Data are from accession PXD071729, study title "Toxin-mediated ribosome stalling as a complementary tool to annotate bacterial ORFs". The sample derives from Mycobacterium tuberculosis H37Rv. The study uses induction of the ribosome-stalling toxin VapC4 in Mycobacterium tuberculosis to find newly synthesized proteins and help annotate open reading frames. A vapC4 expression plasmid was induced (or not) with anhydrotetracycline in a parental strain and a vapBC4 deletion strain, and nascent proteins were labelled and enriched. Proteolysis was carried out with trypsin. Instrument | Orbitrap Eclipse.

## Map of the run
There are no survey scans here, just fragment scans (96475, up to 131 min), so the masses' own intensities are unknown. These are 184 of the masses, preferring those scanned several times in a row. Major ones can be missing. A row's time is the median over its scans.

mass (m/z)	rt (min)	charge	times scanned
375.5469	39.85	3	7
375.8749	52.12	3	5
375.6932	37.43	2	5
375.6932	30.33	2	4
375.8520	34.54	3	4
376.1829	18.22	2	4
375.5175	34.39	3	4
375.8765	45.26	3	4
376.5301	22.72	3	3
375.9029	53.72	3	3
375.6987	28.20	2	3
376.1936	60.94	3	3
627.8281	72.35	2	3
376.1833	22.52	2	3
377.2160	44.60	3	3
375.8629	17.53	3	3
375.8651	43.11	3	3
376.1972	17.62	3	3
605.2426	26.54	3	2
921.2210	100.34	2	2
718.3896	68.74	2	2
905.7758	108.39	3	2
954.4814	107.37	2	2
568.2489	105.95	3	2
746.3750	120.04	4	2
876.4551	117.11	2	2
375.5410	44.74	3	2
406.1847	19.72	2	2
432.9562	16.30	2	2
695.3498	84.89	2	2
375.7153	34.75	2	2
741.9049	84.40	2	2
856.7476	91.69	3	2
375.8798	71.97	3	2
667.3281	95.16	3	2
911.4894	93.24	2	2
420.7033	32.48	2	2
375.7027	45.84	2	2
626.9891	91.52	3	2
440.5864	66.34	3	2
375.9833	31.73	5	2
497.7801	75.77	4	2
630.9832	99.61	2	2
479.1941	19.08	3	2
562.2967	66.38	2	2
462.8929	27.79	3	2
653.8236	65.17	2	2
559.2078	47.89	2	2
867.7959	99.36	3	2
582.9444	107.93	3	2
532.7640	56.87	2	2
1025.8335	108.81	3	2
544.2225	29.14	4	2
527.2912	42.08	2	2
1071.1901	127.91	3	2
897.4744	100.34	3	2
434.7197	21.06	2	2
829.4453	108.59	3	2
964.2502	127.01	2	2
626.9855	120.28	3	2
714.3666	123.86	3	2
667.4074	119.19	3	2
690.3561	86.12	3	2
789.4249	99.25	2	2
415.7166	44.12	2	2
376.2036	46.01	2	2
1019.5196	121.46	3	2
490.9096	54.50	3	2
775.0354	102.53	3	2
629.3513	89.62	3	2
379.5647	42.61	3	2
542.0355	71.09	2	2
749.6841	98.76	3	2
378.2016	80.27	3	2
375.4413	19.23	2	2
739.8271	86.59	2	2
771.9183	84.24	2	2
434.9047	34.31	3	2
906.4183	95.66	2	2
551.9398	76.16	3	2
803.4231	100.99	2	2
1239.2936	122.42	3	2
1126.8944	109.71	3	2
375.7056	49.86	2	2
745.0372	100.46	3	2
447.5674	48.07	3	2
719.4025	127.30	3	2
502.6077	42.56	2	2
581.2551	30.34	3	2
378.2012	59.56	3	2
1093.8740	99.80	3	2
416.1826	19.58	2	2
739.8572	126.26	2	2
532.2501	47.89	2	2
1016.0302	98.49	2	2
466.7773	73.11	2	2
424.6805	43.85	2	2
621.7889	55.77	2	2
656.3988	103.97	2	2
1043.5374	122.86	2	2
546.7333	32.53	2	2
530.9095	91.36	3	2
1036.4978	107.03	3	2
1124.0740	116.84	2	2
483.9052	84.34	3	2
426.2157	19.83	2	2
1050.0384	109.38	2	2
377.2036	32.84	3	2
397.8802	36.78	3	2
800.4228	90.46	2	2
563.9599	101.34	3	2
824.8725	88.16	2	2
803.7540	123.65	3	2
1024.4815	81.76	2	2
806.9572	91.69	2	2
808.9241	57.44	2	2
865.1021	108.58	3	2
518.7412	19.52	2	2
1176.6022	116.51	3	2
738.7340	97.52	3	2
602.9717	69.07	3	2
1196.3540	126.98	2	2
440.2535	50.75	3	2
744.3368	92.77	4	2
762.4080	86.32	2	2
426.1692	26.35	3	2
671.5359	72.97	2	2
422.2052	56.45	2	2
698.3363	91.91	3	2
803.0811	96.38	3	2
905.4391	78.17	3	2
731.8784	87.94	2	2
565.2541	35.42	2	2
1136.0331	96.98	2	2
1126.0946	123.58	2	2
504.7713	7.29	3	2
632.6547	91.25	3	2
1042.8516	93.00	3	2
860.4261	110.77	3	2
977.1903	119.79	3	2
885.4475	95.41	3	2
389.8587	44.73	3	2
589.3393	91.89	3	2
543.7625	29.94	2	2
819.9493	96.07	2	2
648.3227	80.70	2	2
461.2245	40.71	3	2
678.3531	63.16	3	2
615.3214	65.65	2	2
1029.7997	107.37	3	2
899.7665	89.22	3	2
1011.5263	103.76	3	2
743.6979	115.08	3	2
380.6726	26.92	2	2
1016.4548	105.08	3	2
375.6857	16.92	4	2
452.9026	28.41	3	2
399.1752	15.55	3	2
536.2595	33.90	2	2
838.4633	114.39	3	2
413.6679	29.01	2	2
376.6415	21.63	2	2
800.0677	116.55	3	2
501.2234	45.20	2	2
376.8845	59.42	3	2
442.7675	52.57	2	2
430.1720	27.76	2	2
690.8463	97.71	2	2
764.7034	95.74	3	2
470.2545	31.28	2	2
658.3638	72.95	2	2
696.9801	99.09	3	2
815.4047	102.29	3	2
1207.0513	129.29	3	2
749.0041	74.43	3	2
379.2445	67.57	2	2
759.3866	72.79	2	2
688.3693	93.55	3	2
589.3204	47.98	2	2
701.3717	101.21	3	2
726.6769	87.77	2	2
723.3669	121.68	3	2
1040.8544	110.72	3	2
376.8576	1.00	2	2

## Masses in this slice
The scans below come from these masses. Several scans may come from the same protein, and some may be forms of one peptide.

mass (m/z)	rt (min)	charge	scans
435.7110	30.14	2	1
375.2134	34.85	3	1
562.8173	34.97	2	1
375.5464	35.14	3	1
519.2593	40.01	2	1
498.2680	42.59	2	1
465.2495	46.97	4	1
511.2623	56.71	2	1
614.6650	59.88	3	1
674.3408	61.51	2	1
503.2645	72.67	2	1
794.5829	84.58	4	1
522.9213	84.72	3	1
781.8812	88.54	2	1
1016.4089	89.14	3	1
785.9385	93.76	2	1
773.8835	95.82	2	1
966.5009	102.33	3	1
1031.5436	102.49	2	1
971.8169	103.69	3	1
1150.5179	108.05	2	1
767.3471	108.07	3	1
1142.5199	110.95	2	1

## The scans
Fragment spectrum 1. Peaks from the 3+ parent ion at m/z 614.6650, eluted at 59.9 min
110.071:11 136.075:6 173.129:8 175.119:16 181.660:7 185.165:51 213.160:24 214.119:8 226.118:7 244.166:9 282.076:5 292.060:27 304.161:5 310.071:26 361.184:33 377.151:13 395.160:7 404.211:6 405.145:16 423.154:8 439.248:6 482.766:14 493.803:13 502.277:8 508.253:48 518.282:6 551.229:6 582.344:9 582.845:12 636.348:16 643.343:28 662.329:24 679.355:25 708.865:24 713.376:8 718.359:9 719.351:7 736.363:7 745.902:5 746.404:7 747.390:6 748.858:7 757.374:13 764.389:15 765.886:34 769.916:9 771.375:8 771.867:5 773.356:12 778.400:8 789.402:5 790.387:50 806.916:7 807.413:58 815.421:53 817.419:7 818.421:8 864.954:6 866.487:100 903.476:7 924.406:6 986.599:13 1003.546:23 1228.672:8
Proposed peptides:
* IVVNMGPQHPSTHGVLR (near certain)
Identified fragments:
110.071	Imm-H
175.119	y1
185.165	a2
213.160	b2
502.277	y9(2+)
643.343	y12(2+)
708.865	y13(2+)
757.374	y14-NH3(2+)
765.886	y14(2+)
815.421	y15(2+)
864.954	y16(2+)
866.487	y8
1003.546	y9

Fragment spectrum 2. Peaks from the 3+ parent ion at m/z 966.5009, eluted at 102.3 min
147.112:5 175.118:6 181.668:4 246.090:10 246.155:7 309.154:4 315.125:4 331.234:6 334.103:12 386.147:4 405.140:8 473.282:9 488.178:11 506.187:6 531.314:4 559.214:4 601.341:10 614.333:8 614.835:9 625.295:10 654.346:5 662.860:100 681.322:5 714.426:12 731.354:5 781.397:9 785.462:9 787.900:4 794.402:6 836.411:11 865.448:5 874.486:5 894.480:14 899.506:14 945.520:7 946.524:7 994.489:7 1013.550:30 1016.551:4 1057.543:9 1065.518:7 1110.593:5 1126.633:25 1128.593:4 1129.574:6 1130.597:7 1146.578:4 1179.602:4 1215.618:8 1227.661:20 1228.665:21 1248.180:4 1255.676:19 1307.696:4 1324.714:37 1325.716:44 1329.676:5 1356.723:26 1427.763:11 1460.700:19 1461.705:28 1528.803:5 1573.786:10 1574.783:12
Proposed peptides:
* MNSAYIRPGGVAQDLPPNAATEIAEALK (very likely)
Identified fragments:
147.112	y1
246.090	b2
309.154	internal PPN
331.234	y3
386.147	b4-H2O
531.314	y5
614.333	y12(2+)
614.835	y12(2+) 13C
654.346	y13-NH3(2+)
662.860	y13(2+)
836.411	b7
874.486	y8
945.520	y9
946.524	y9 13C
1016.551	y10
1130.597	y11
1146.578	b11
1227.661	y12
1228.665	y12 13C
1307.696	y13-NH3
1324.714	y13
1325.716	y13 13C
1460.700	b14
1461.705	b14 13C
1573.786	b15
1574.783	b15 13C

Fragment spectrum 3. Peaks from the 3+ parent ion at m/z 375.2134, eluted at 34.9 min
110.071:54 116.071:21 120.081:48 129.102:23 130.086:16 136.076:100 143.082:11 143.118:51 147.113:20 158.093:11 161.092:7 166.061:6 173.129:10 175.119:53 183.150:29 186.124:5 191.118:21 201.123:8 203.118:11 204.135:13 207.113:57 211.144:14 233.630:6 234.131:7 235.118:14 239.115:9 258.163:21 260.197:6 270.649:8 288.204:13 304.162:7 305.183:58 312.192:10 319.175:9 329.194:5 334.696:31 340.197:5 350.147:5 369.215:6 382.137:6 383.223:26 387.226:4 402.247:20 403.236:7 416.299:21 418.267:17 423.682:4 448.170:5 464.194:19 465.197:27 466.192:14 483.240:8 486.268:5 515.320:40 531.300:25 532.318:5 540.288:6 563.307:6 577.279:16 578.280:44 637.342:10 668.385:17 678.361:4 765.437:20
Proposed peptides:
* STGLPHDLRK (toss-up)
Identified fragments:
110.071	Imm-H
129.102	y1-H2O
130.086	y1-NH3
147.113	y1
161.092	a2
334.696	y5(2+)
383.223	y6(2+)
416.299	y3
668.385	y5
765.437	y6

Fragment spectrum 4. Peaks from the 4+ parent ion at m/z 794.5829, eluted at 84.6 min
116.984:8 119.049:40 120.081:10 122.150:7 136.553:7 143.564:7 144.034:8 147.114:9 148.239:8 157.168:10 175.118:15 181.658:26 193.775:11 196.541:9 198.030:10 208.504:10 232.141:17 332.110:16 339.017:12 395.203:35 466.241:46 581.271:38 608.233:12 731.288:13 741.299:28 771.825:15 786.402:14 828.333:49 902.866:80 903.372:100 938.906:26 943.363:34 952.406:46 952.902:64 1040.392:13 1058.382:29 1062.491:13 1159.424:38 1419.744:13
Proposed peptides:
* KSEPYC[Carbamidomethyl]GYQHYEFDVITDDSC[Carbamidomethyl]DAYGR (near certain)
Identified fragments:
120.081	Imm-F
175.118	y1
232.141	y2
332.110	internal TDD
395.203	y3
466.241	y4
581.271	y5
741.299	y6
771.825	b12(2+)
828.333	y7
902.866	b14(2+)
903.372	b14(2+) 13C
943.363	y8
952.406	b15(2+)
952.902	b15(2+) 13C
1040.392	y9-H2O
1058.382	y9
1159.424	y10

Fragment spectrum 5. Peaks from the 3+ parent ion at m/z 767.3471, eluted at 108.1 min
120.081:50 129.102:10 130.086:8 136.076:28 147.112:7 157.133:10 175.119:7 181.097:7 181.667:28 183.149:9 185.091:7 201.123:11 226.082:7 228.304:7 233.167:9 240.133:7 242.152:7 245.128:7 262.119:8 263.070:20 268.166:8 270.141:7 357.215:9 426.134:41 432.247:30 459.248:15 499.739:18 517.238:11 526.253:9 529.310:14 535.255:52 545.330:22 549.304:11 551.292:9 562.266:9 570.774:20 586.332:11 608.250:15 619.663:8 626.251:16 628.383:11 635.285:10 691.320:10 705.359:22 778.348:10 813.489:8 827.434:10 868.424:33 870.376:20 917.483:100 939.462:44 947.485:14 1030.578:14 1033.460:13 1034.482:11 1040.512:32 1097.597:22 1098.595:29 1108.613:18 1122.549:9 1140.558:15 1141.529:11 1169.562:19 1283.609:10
Proposed peptides:
* M[Oxidation]DYLSPFFNETAYC[Carbamidomethyl]LGVEK (near certain)
Identified fragments:
120.081	Imm-F
129.102	y1-H2O
130.086	y1-NH3
136.076	Imm-Y
147.112	y1
263.070	b2
357.215	y3-H2O
426.134	b3
432.247	y4
545.330	y5
626.251	b5
635.285	internal PFFNE
705.359	y6
868.424	y7
870.376	b7
939.462	y8
1040.512	y9
1169.562	y10

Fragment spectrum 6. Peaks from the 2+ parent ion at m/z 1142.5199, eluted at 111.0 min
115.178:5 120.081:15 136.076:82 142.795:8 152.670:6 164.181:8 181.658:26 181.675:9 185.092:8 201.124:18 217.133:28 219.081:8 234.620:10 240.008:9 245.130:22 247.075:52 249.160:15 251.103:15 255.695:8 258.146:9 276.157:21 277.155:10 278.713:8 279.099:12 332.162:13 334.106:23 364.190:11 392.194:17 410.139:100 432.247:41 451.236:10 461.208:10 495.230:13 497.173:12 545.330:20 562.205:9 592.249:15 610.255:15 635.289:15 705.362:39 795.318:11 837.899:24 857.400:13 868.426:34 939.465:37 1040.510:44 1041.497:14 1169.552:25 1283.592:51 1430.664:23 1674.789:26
Against scan 5, this peptide measures about 15.99 Da lighter. Recurring here: scan 5's y4, y5, y6, y7, y8, y9 and y10. Moved by the same mass: that scan's b2 to 247.075, b3 to 410.139, b5 to 610.255.
Proposed peptides:
* MDYLSPFFNETAYC[Carbamidomethyl]LGVEK (near certain)
Identified fragments:
120.081	Imm-F
136.076	Imm-Y
185.092	internal SP
201.124	internal LS
217.133	internal PF-CO
219.081	a2
245.130	internal PF
247.075	b2
249.160	internal YL-CO
251.103	internal DY-CO
258.146	y2-H2O
276.157	y2
277.155	internal YL
279.099	internal DY
332.162	internal SPF
364.190	internal YLS
410.139	b3
432.247	y4
545.330	y5
592.249	b5-H2O
610.255	b5
705.362	y6
837.899	y14(2+)
868.426	y7
939.465	y8
1040.510	y9
1169.552	y10
1283.592	y11
1430.664	y12
1674.789	y14

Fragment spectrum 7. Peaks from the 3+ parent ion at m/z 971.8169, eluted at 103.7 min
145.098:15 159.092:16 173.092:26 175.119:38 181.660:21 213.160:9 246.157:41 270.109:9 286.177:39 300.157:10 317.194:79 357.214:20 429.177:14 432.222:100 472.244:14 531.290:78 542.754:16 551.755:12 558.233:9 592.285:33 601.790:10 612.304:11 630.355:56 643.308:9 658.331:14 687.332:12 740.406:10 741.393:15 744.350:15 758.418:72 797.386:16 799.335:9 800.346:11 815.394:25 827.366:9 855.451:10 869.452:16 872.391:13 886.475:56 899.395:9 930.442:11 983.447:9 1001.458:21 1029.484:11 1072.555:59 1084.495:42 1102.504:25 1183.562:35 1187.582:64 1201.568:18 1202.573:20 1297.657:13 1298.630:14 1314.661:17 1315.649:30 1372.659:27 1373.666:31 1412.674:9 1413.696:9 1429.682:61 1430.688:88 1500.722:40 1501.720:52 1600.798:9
Proposed peptides:
* TAIADSAGGAGETVLVAGGQDWQQVVDAAR (near certain)
Identified fragments:
145.098	a2
159.092	Imm-W
173.092	b2
175.119	y1
213.160	internal VL
246.157	y2
286.177	b3
300.157	internal IAD
317.194	y3
357.214	b4
432.222	y4
472.244	b5
531.290	y5
558.233	internal QDWQ
612.304	b7-H2O
630.355	y6
658.331	y11(2+)
687.332	b8
740.406	y7-H2O
741.393	y7-NH3
744.350	b9
758.418	y7
797.386	b10-H2O
815.394	b10
869.452	y8-NH3
886.475	y8
983.447	b12-H2O
1001.458	b12
1072.555	y9
1084.495	b13-H2O
1102.504	b13
1183.562	b14-H2O
1187.582	y10
1201.568	b14
1202.573	b14 13C
1314.661	b15
1315.649	y11
1372.659	y12
1373.666	y12 13C
1429.682	y13
1430.688	y13 13C
1500.722	y14
1501.720	y14 13C

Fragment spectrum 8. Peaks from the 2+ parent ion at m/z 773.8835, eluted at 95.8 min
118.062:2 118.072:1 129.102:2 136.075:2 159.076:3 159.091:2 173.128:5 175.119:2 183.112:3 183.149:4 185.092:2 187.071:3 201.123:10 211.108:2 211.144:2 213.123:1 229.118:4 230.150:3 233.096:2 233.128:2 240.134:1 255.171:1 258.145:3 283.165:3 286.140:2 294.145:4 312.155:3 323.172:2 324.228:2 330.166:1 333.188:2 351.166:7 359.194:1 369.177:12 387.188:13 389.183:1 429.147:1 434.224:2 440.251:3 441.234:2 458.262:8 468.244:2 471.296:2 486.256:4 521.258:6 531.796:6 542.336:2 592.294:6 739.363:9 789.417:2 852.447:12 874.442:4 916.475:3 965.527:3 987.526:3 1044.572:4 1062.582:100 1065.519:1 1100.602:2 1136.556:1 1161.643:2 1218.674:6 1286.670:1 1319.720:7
Proposed peptides:
* EMGELLNENAIWK (very likely)
Identified fragments:
129.102	y1-H2O
159.091	Imm-W
233.096	a2
333.188	y2
429.147	b4-H2O
874.442	y7
987.526	y8
1100.602	y9
1286.670	y11
Likely co-fragmented peptide: EVTGVPILFASTGEK, charge 2, m/z 774.42; its peaks: b2 229.118, b3 330.166, b4 387.188, y4 434.224, b5 486.256, y5 521.258, y6 592.294, y7 739.363, y8 852.447, y9 965.527, y10 1062.582, y11 1161.643, y12 1218.674, y13 1319.720

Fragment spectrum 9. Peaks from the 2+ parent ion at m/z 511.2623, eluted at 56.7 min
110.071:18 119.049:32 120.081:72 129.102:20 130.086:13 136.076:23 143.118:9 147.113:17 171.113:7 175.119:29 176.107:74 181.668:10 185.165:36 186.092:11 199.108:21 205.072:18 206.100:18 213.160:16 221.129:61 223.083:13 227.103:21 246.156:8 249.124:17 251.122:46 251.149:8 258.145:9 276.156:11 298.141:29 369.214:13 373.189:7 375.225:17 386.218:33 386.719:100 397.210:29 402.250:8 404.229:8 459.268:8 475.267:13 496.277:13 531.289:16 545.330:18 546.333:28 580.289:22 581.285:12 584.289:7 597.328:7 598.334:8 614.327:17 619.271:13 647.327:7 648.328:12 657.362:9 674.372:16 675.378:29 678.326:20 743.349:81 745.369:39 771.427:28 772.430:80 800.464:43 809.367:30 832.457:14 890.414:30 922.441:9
Proposed peptides:
* VLMM[Oxidation]ELNR (very likely)
Identified fragments:
175.119	y1
185.165	a2
213.160	b2
402.250	y3
531.289	y4
614.327	y5-CH4SO
678.326	y5
745.369	y6-CH4SO
809.367	y6
922.441	y7
Likely co-fragmented peptide: FTPEAVVEK, charge 2, m/z 510.28; its peaks: y1 147.113, b2 249.124, y2 276.156, y3 375.225, y5 545.330, y6 674.372, y7 771.427

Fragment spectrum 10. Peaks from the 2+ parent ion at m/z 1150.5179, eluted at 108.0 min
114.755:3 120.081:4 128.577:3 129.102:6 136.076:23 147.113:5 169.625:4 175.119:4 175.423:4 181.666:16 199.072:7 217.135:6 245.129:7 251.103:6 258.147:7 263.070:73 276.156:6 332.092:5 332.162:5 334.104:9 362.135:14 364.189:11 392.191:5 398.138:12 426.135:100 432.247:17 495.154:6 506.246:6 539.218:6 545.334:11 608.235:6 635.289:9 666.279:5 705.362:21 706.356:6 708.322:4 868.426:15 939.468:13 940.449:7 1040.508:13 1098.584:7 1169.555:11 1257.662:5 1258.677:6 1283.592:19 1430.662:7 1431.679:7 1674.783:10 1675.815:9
The same neutral mass as scan 5, in a different charge state and at about the same time. The peaks in common include that scan's y1, y4, y5, y6, y7, y8, y9 and y10.
Proposed peptides:
* M[Oxidation]DYLSPFFNETAYC[Carbamidomethyl]LGVEK (near certain)
Identified fragments:
120.081	Imm-F
129.102	y1-H2O
136.076	Imm-Y
147.113	y1
199.072	b2-CH4SO
217.135	internal PF-CO
245.129	internal PF
258.147	y2-H2O
263.070	b2
276.156	y2
332.162	internal SPF
362.135	b3-CH4SO
364.189	internal YLS
398.138	a3
426.135	b3
432.247	y4
539.218	b4
545.334	y5
608.235	b5-H2O
635.289	internal PFFNE
705.362	y6
868.426	y7
939.468	y8
1040.508	y9
1169.555	y10
1283.592	y11
1430.662	y12
1674.783	y14

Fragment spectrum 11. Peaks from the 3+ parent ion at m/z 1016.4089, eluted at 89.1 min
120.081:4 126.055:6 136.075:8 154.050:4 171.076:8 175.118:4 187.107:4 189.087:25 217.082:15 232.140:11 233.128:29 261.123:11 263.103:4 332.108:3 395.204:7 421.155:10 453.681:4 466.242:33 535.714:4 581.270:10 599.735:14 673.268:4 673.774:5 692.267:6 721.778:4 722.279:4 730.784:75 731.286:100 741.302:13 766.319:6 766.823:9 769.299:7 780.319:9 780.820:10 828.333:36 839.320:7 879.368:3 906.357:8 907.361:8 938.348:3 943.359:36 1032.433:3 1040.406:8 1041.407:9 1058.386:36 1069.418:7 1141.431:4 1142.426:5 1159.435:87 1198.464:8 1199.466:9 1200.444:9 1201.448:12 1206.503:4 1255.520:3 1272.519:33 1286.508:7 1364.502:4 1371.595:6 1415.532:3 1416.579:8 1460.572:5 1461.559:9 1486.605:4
Relative to scan 4, this peptide measures about 128.10 Da lighter. The peaks in common include scan 4's y3, y4, y5, y6, y7, y8, y9 and y10.
Proposed peptides:
* SEPYC[Carbamidomethyl]GYQHYEFDVITDDSC[Carbamidomethyl]DAYGR (near certain)
Identified fragments:
120.081	Imm-F
136.075	Imm-Y
175.118	y1
189.087	a2
217.082	b2
232.140	y2
233.128	internal PY-CO
261.123	internal PY
263.103	internal FD
332.108	internal TDD
395.204	y3
421.155	internal PYC[Carbamidomethyl]
466.242	y4
581.270	y5
741.302	y6
769.299	internal PYC[Carbamidomethyl]GYQ
828.333	y7
943.359	y8
1058.386	y9
1141.431	y10-H2O
1142.426	y10-H2O 13C
1159.435	y10
1272.519	y11
1371.595	y12
1486.605	y13

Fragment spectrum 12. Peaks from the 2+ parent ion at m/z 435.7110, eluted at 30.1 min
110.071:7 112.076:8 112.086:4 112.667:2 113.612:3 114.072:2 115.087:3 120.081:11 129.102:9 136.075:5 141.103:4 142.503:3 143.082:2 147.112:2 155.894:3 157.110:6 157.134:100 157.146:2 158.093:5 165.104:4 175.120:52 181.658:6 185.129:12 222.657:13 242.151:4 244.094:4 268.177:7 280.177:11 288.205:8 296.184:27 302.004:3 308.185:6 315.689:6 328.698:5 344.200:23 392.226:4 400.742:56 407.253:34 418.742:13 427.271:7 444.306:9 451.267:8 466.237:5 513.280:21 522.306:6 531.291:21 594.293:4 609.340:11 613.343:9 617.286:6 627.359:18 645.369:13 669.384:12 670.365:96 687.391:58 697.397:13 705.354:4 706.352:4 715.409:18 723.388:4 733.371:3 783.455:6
Proposed peptides:
* M[Oxidation]NSAYIR (very likely)
Identified fragments:
112.086	Imm-R-NH3
136.075	Imm-Y
157.110	y1-H2O
158.093	y1-NH3
175.120	y1
288.205	y2
451.267	y3
522.306	y4
609.340	y5
706.352	y6-NH3
723.388	y6

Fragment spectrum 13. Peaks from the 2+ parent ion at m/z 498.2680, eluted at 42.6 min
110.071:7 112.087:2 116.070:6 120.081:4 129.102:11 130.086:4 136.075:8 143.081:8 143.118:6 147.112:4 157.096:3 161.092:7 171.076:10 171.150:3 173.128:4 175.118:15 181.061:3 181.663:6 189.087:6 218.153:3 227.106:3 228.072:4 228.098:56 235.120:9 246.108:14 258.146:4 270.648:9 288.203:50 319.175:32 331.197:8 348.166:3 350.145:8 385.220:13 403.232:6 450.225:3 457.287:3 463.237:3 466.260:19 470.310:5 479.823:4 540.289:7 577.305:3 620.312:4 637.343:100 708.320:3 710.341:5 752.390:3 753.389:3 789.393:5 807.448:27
Proposed peptides:
* STGLPHDLR (near certain)
Identified fragments:
110.071	Imm-H
112.087	Imm-R-NH3
161.092	a2
171.076	b2-H2O
175.118	y1
189.087	b2
228.098	b3-H2O
235.120	internal PH
246.108	b3
270.648	y4(2+)
288.203	y2
319.175	y5(2+)
350.145	internal PHD
385.220	y3-H2O
403.232	y3
540.289	y4
620.312	y5-NH3
637.343	y5
807.448	y7

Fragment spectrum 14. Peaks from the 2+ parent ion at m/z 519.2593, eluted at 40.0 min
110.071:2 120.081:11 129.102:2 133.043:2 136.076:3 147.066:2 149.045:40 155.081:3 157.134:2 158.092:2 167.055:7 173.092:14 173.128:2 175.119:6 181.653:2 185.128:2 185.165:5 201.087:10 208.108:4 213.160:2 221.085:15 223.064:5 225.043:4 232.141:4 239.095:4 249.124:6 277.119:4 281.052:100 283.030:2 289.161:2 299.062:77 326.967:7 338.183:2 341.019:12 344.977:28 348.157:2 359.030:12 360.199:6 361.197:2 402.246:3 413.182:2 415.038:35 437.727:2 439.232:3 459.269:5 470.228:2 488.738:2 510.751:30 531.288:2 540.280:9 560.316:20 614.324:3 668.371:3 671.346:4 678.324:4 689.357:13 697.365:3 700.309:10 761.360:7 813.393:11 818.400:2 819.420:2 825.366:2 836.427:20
Compared with scan 9, this peptide measures about 15.99 Da heavier. The peaks in common include scan 9's b2, y1, y3, y4 and y5. Shifted by that mass: scan 9's y6 to 825.366.
Proposed peptides:
* VLM[Oxidation]M[Oxidation]ELNR (very likely)
Identified fragments:
158.092	y1-NH3
175.119	y1
185.165	a2
213.160	b2
289.161	y2
360.199	b3
402.246	y3
413.182	y6(2+)
510.751	parent-NH3(2+)
531.288	y4
614.324	y5-CH4SO
678.324	y5
761.360	y6-CH4SO
825.366	y6
Likely co-fragmented peptide: AEFETVQGR, charge 2, m/z 518.76; its peaks: b2 201.087, y2 232.141, b3 348.157, y4 459.269, y5 560.316, y6 689.357, y7 836.427

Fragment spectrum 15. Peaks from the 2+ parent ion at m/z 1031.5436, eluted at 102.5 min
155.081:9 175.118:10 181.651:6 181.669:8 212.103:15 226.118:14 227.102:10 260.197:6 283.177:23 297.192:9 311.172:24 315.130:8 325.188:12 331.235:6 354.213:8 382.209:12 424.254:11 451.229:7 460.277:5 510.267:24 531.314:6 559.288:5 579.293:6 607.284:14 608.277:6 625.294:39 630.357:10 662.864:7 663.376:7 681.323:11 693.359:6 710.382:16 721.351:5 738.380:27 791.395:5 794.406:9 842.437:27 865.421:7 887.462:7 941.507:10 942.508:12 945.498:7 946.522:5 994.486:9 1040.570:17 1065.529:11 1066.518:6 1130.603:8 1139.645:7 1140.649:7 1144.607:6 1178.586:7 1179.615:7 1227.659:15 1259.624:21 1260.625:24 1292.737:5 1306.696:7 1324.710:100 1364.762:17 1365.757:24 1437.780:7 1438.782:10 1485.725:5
Relative to scan 2, the neutral mass is about 835.41 Da lighter. The peaks in common include that scan's y3, y5, y11, y12, y13 and y13(2+). Moved by the same mass: scan 2's b11 to 311.172 (b4 here), b14 to 625.294 (b7 here), b15 to 738.380 (b8 here).
Proposed peptides:
* PGGVAQDLPPNAATEIAEALK (near certain)
Identified fragments:
155.081	b2
212.103	b3
260.197	y2
283.177	a4
311.172	b4
315.130	internal AQD
331.235	y3
354.213	a5
382.209	b5
451.229	internal PPNAA
460.277	y4
510.267	b6
531.314	y5
607.284	b7-H2O
625.294	b7
662.864	y13(2+)
710.382	a8
721.351	b8-NH3
738.380	b8
945.498	y19-H2O(2+)
1130.603	y11
1227.659	y12
1306.696	y13-H2O
1324.710	y13

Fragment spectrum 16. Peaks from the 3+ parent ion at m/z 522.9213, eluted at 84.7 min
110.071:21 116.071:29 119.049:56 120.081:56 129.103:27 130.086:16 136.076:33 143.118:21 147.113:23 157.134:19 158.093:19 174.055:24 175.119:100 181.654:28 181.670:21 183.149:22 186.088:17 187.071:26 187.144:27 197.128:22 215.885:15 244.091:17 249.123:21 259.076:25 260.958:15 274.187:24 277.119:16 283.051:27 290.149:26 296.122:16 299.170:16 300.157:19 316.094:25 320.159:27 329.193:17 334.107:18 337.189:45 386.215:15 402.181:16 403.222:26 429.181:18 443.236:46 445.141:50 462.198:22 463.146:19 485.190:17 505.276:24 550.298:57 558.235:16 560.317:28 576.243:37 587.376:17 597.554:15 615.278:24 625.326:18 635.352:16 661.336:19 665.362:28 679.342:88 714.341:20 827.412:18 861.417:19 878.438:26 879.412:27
Proposed peptides:
* EM[Oxidation]GELLNENAIW[Trp->Kynurenin]K (very likely)
Identified fragments:
129.103	y1-H2O
130.086	y1-NH3
147.113	y1
259.076	b2-H2O
299.170	internal NAI
300.157	internal GEL
316.094	b3-H2O
320.159	y2-NH3
334.107	b3
337.189	y2
445.141	b4-H2O
463.146	b4
635.352	y5
861.417	y7-NH3
878.438	y7

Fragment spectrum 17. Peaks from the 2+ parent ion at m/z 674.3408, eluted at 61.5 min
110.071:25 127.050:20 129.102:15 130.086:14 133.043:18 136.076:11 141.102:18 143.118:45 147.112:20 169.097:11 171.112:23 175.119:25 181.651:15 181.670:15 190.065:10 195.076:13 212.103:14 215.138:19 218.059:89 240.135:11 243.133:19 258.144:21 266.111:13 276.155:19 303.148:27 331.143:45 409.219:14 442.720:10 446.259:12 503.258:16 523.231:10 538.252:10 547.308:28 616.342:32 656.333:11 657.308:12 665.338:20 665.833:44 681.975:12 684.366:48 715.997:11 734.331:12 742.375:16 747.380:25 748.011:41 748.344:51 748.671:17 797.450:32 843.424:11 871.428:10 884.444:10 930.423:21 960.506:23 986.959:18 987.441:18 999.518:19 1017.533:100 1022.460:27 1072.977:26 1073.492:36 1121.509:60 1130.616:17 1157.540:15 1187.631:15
Proposed peptides:
* C[Carbamidomethyl]GIGYLHTGIEK (near certain)
Identified fragments:
110.071	Imm-H
129.102	y1-H2O
130.086	y1-NH3
133.043	a1
136.076	Imm-Y
147.112	y1
190.065	a2
215.138	internal IE-CO
218.059	b2
243.133	internal IE
258.144	y2-H2O
276.155	y2
303.148	a3
331.143	b3
409.219	internal LHTG
446.259	y4
547.308	y5
665.338	parent-H2O(2+)
684.366	y6
797.450	y7
960.506	y8
999.518	y9-H2O
1017.533	y9
1130.616	y10
1187.631	y11
Likely co-fragmented peptide: AVNPAPTANSTQRDEEEHMLAEAGR, charge 4, m/z 674.32; its peaks: b2 171.112, y1 175.119, y5 503.258, y6 616.342, y7 747.380, y8 884.444

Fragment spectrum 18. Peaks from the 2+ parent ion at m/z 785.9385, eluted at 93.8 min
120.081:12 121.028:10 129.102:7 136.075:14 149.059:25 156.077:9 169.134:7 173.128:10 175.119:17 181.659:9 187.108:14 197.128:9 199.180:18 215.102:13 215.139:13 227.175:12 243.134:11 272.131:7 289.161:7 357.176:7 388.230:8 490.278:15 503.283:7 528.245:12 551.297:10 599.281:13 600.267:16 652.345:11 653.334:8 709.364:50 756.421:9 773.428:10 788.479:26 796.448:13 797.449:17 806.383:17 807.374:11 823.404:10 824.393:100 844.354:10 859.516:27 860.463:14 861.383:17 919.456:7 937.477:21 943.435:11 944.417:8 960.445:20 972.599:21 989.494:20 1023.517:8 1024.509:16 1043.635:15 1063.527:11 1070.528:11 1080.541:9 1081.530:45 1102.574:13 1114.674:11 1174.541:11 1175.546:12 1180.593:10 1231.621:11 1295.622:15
Proposed peptides:
* LILEIEGETVVEAR (very likely)
Identified fragments:
175.119	y1
199.180	a2
227.175	b2
860.463	y8
989.494	y9
1102.574	y10
1231.621	y11
Likely co-fragmented peptide: LENNEFNVVDVGSLNGTYVNR, charge 3, m/z 785.05; its peaks: b2 243.134, y2 289.161, b3 357.176, y3 388.230, y4 551.297, b5 600.267, y5 652.345, y6 709.364, y7 823.404, b8 960.445, y9 1023.517, y10 1080.541, b10 1174.541

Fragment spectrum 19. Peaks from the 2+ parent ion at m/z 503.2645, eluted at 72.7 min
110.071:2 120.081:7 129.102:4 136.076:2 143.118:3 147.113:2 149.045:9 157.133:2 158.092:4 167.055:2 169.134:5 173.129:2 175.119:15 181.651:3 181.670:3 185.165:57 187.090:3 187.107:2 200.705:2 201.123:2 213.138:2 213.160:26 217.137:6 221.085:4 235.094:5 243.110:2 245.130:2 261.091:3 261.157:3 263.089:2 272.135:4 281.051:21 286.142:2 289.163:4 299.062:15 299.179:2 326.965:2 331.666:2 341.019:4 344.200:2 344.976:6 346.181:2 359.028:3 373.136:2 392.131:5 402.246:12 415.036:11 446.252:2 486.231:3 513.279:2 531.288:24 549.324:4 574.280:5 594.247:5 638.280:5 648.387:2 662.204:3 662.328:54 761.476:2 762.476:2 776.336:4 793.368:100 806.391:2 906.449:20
Compared with scan 9, the neutral mass is about 16.00 Da lighter. Recurring here: scan 9's b2, y1, y3 and y4. Moved by the same mass: scan 9's y5 to 662.328, y6 to 793.368, y7 to 906.449.
Proposed peptides:
* VLMMELNR (near certain)
Identified fragments:
158.092	y1-NH3
175.119	y1
185.165	a2
213.160	b2
217.137	internal LM-CO
235.094	internal MM-CO
245.130	internal LM
261.091	internal ME
263.089	internal MM
272.135	y2-NH3
289.163	y2
331.666	y5(2+)
344.200	b3
392.131	internal MME
402.246	y3
513.279	y4-H2O
531.288	y4
662.328	y5
776.336	y6-NH3
793.368	y6
906.449	y7

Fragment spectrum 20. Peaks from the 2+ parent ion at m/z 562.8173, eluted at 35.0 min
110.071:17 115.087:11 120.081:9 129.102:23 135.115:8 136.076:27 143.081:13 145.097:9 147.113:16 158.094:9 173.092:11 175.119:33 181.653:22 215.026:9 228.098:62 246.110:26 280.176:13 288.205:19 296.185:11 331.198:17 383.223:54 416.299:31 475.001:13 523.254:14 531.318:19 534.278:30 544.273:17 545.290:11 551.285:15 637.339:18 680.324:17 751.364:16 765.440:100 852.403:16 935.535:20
Proposed peptides:
* STGLPHDLRK selected as M+1 (near certain)
Identified fragments:
110.071	Imm-H
129.102	y1-H2O
147.113	y1
228.098	b3-H2O
246.110	b3
383.223	y6(2+)
416.299	y3
531.318	y4
765.440	y6
935.535	y8

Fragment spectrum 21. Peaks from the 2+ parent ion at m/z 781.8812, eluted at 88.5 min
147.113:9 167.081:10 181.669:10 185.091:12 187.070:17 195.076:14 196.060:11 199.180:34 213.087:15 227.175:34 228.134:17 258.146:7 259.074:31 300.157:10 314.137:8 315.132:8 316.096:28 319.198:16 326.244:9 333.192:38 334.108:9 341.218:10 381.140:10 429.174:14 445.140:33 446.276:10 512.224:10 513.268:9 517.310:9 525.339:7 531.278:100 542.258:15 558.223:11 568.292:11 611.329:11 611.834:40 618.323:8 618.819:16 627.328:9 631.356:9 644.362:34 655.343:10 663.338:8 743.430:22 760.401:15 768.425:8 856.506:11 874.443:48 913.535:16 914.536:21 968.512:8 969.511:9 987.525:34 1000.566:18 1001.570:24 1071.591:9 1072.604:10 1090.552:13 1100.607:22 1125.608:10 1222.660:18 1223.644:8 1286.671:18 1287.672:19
Compared with scan 16, this peptide measures about 3.99 Da lighter. Recurring here: scan 16's b3 and y1. Shifted by that mass: that scan's y2 to 333.192, y5 to 631.356, y7 to 874.443.
Proposed peptides:
* EM[Oxidation]GELLNENAIWK (near certain)
Identified fragments:
147.113	y1
213.087	b2-CH4SO
259.074	b2-H2O
300.157	internal GEL
315.132	internal ENA
316.096	b3-H2O
333.192	y2
334.108	b3
341.218	internal LLN
429.174	internal NENA
445.140	b4-H2O
446.276	y3
517.310	y4
558.223	b5-H2O
631.356	y5
760.401	y6
874.443	y7
969.511	y8-H2O
987.525	y8
1100.607	y9
1286.671	y11
1287.672	y11 13C
Likely co-fragmented peptide: ILVQANEAETTTASGLVIPDTAK, charge 3, m/z 781.42; its peaks: b2 227.175, y3 319.198, b3 326.244, b5 525.339, y5 531.278, y6 644.362, y7 743.430, b7 768.425, y9 913.535, y10 1000.566

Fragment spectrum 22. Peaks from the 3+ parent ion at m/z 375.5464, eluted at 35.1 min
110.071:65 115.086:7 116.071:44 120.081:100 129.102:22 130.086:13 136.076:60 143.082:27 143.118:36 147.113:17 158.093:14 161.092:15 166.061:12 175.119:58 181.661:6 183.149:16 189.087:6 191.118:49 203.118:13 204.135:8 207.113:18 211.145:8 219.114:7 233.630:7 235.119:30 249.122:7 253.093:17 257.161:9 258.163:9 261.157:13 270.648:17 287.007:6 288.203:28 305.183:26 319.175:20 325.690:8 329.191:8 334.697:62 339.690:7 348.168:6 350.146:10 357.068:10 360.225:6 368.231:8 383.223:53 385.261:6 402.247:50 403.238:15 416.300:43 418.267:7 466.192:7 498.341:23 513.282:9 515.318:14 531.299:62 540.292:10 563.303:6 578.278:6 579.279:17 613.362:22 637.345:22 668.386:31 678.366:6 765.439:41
Proposed peptides:
* STGLPHDLRK selected as M+1 (near certain)
Identified fragments:
110.071	Imm-H
129.102	y1-H2O
130.086	y1-NH3
147.113	y1
161.092	a2
189.087	b2
257.161	y4-H2O(2+)
325.690	y5-H2O(2+)
334.697	y5(2+)
350.146	internal PHD
383.223	y6(2+)
416.300	y3
668.386	y5
765.439	y6

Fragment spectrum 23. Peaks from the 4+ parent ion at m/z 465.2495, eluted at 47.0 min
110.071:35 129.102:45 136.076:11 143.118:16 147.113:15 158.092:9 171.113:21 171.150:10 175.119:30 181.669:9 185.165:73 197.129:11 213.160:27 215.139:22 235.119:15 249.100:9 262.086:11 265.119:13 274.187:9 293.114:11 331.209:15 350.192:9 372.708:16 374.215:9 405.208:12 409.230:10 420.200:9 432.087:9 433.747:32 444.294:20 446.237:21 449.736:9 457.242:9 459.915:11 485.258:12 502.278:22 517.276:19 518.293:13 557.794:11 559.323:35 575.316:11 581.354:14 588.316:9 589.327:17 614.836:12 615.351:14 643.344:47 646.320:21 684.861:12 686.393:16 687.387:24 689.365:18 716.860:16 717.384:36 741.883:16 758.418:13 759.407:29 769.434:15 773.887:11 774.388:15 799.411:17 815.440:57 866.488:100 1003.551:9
Compared with scan 1, this peptide measures about 16.00 Da heavier. The peaks in common include scan 1's b2, y1, y8, y9, y9(2+) and y12(2+). Moved by the same mass, divided by the ion's charge: scan 1's y13(2+) to 716.860, y14(2+) to 773.887.
Proposed peptides:
* IVVNM[Oxidation]GPQHPSTHGVLR (near certain)
Identified fragments:
110.071	Imm-H
158.092	y1-NH3
175.119	y1
185.165	a2
213.160	b2
420.200	internal GPQH
433.747	y8(2+)
444.294	y4
502.278	y9(2+)
557.794	y10-NH3(2+)
581.354	y5
614.836	y11(2+)
643.344	y12(2+)
684.861	y13-CH4SO(2+)
716.860	y13(2+)
741.883	y14-CH4SO(2+)
769.434	y7
773.887	y14(2+)
774.388	y14(2+) 13C
866.488	y8
1003.551	y9
Likely co-fragmented peptide: AVLEAVGDR, charge 2, m/z 465.26; its peaks: b2 171.113, y4 446.237, y5 517.276, y6 646.320, y7 759.407

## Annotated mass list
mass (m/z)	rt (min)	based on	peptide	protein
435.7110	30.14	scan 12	M[Oxidation]NSAYIR	nuoD
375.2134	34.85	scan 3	STGLPHDLRK (only a guess)	nuoD, if the peptide is right
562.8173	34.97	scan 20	STGLPHDLRK selected as M+1	nuoD
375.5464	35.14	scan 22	STGLPHDLRK selected as M+1	nuoD
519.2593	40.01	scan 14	VLM[Oxidation]M[Oxidation]ELNR	nuoD
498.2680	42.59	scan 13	STGLPHDLR	nuoD
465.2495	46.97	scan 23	IVVNM[Oxidation]GPQHPSTHGVLR	nuoD
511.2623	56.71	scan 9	VLMM[Oxidation]ELNR	nuoD
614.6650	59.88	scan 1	IVVNMGPQHPSTHGVLR	nuoD
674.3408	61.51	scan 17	C[Carbamidomethyl]GIGYLHTGIEK	nuoD
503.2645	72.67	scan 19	VLMMELNR	nuoD
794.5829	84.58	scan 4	KSEPYC[Carbamidomethyl]GYQHYEFDVITDDSC[Carbamidomethyl]DAYGR	nuoD
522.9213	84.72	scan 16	EM[Oxidation]GELLNENAIW[Trp->Kynurenin]K	nuoD
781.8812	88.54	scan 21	EM[Oxidation]GELLNENAIWK	nuoD
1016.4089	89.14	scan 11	SEPYC[Carbamidomethyl]GYQHYEFDVITDDSC[Carbamidomethyl]DAYGR	nuoD
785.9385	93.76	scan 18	LILEIEGETVVEAR	nuoD
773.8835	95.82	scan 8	EMGELLNENAIWK	nuoD
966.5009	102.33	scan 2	MNSAYIRPGGVAQDLPPNAATEIAEALK	nuoD
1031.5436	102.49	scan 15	PGGVAQDLPPNAATEIAEALK	nuoD
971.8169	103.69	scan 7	TAIADSAGGAGETVLVAGGQDWQQVVDAAR	nuoD
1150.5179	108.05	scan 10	M[Oxidation]DYLSPFFNETAYC[Carbamidomethyl]LGVEK	nuoD
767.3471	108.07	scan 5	M[Oxidation]DYLSPFFNETAYC[Carbamidomethyl]LGVEK	nuoD
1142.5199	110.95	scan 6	MDYLSPFFNETAYC[Carbamidomethyl]LGVEK	nuoD

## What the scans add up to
- Scans 1, 2, 4, 5, 6, 7, 8, 9, 10, 11, 12, 13, 14, 15, 16, 17, 18, 19, 20, 21, 22 and 23: 14 peptides of NADH-quinone oxidoreductase subunit D (nuoD, P9WJH5). These scans cover residues 2-31, 39-81, 98-116, 133-140, 183-210, 218-230 and 256-290 of its 440 residues. Scan 3 may belong here too.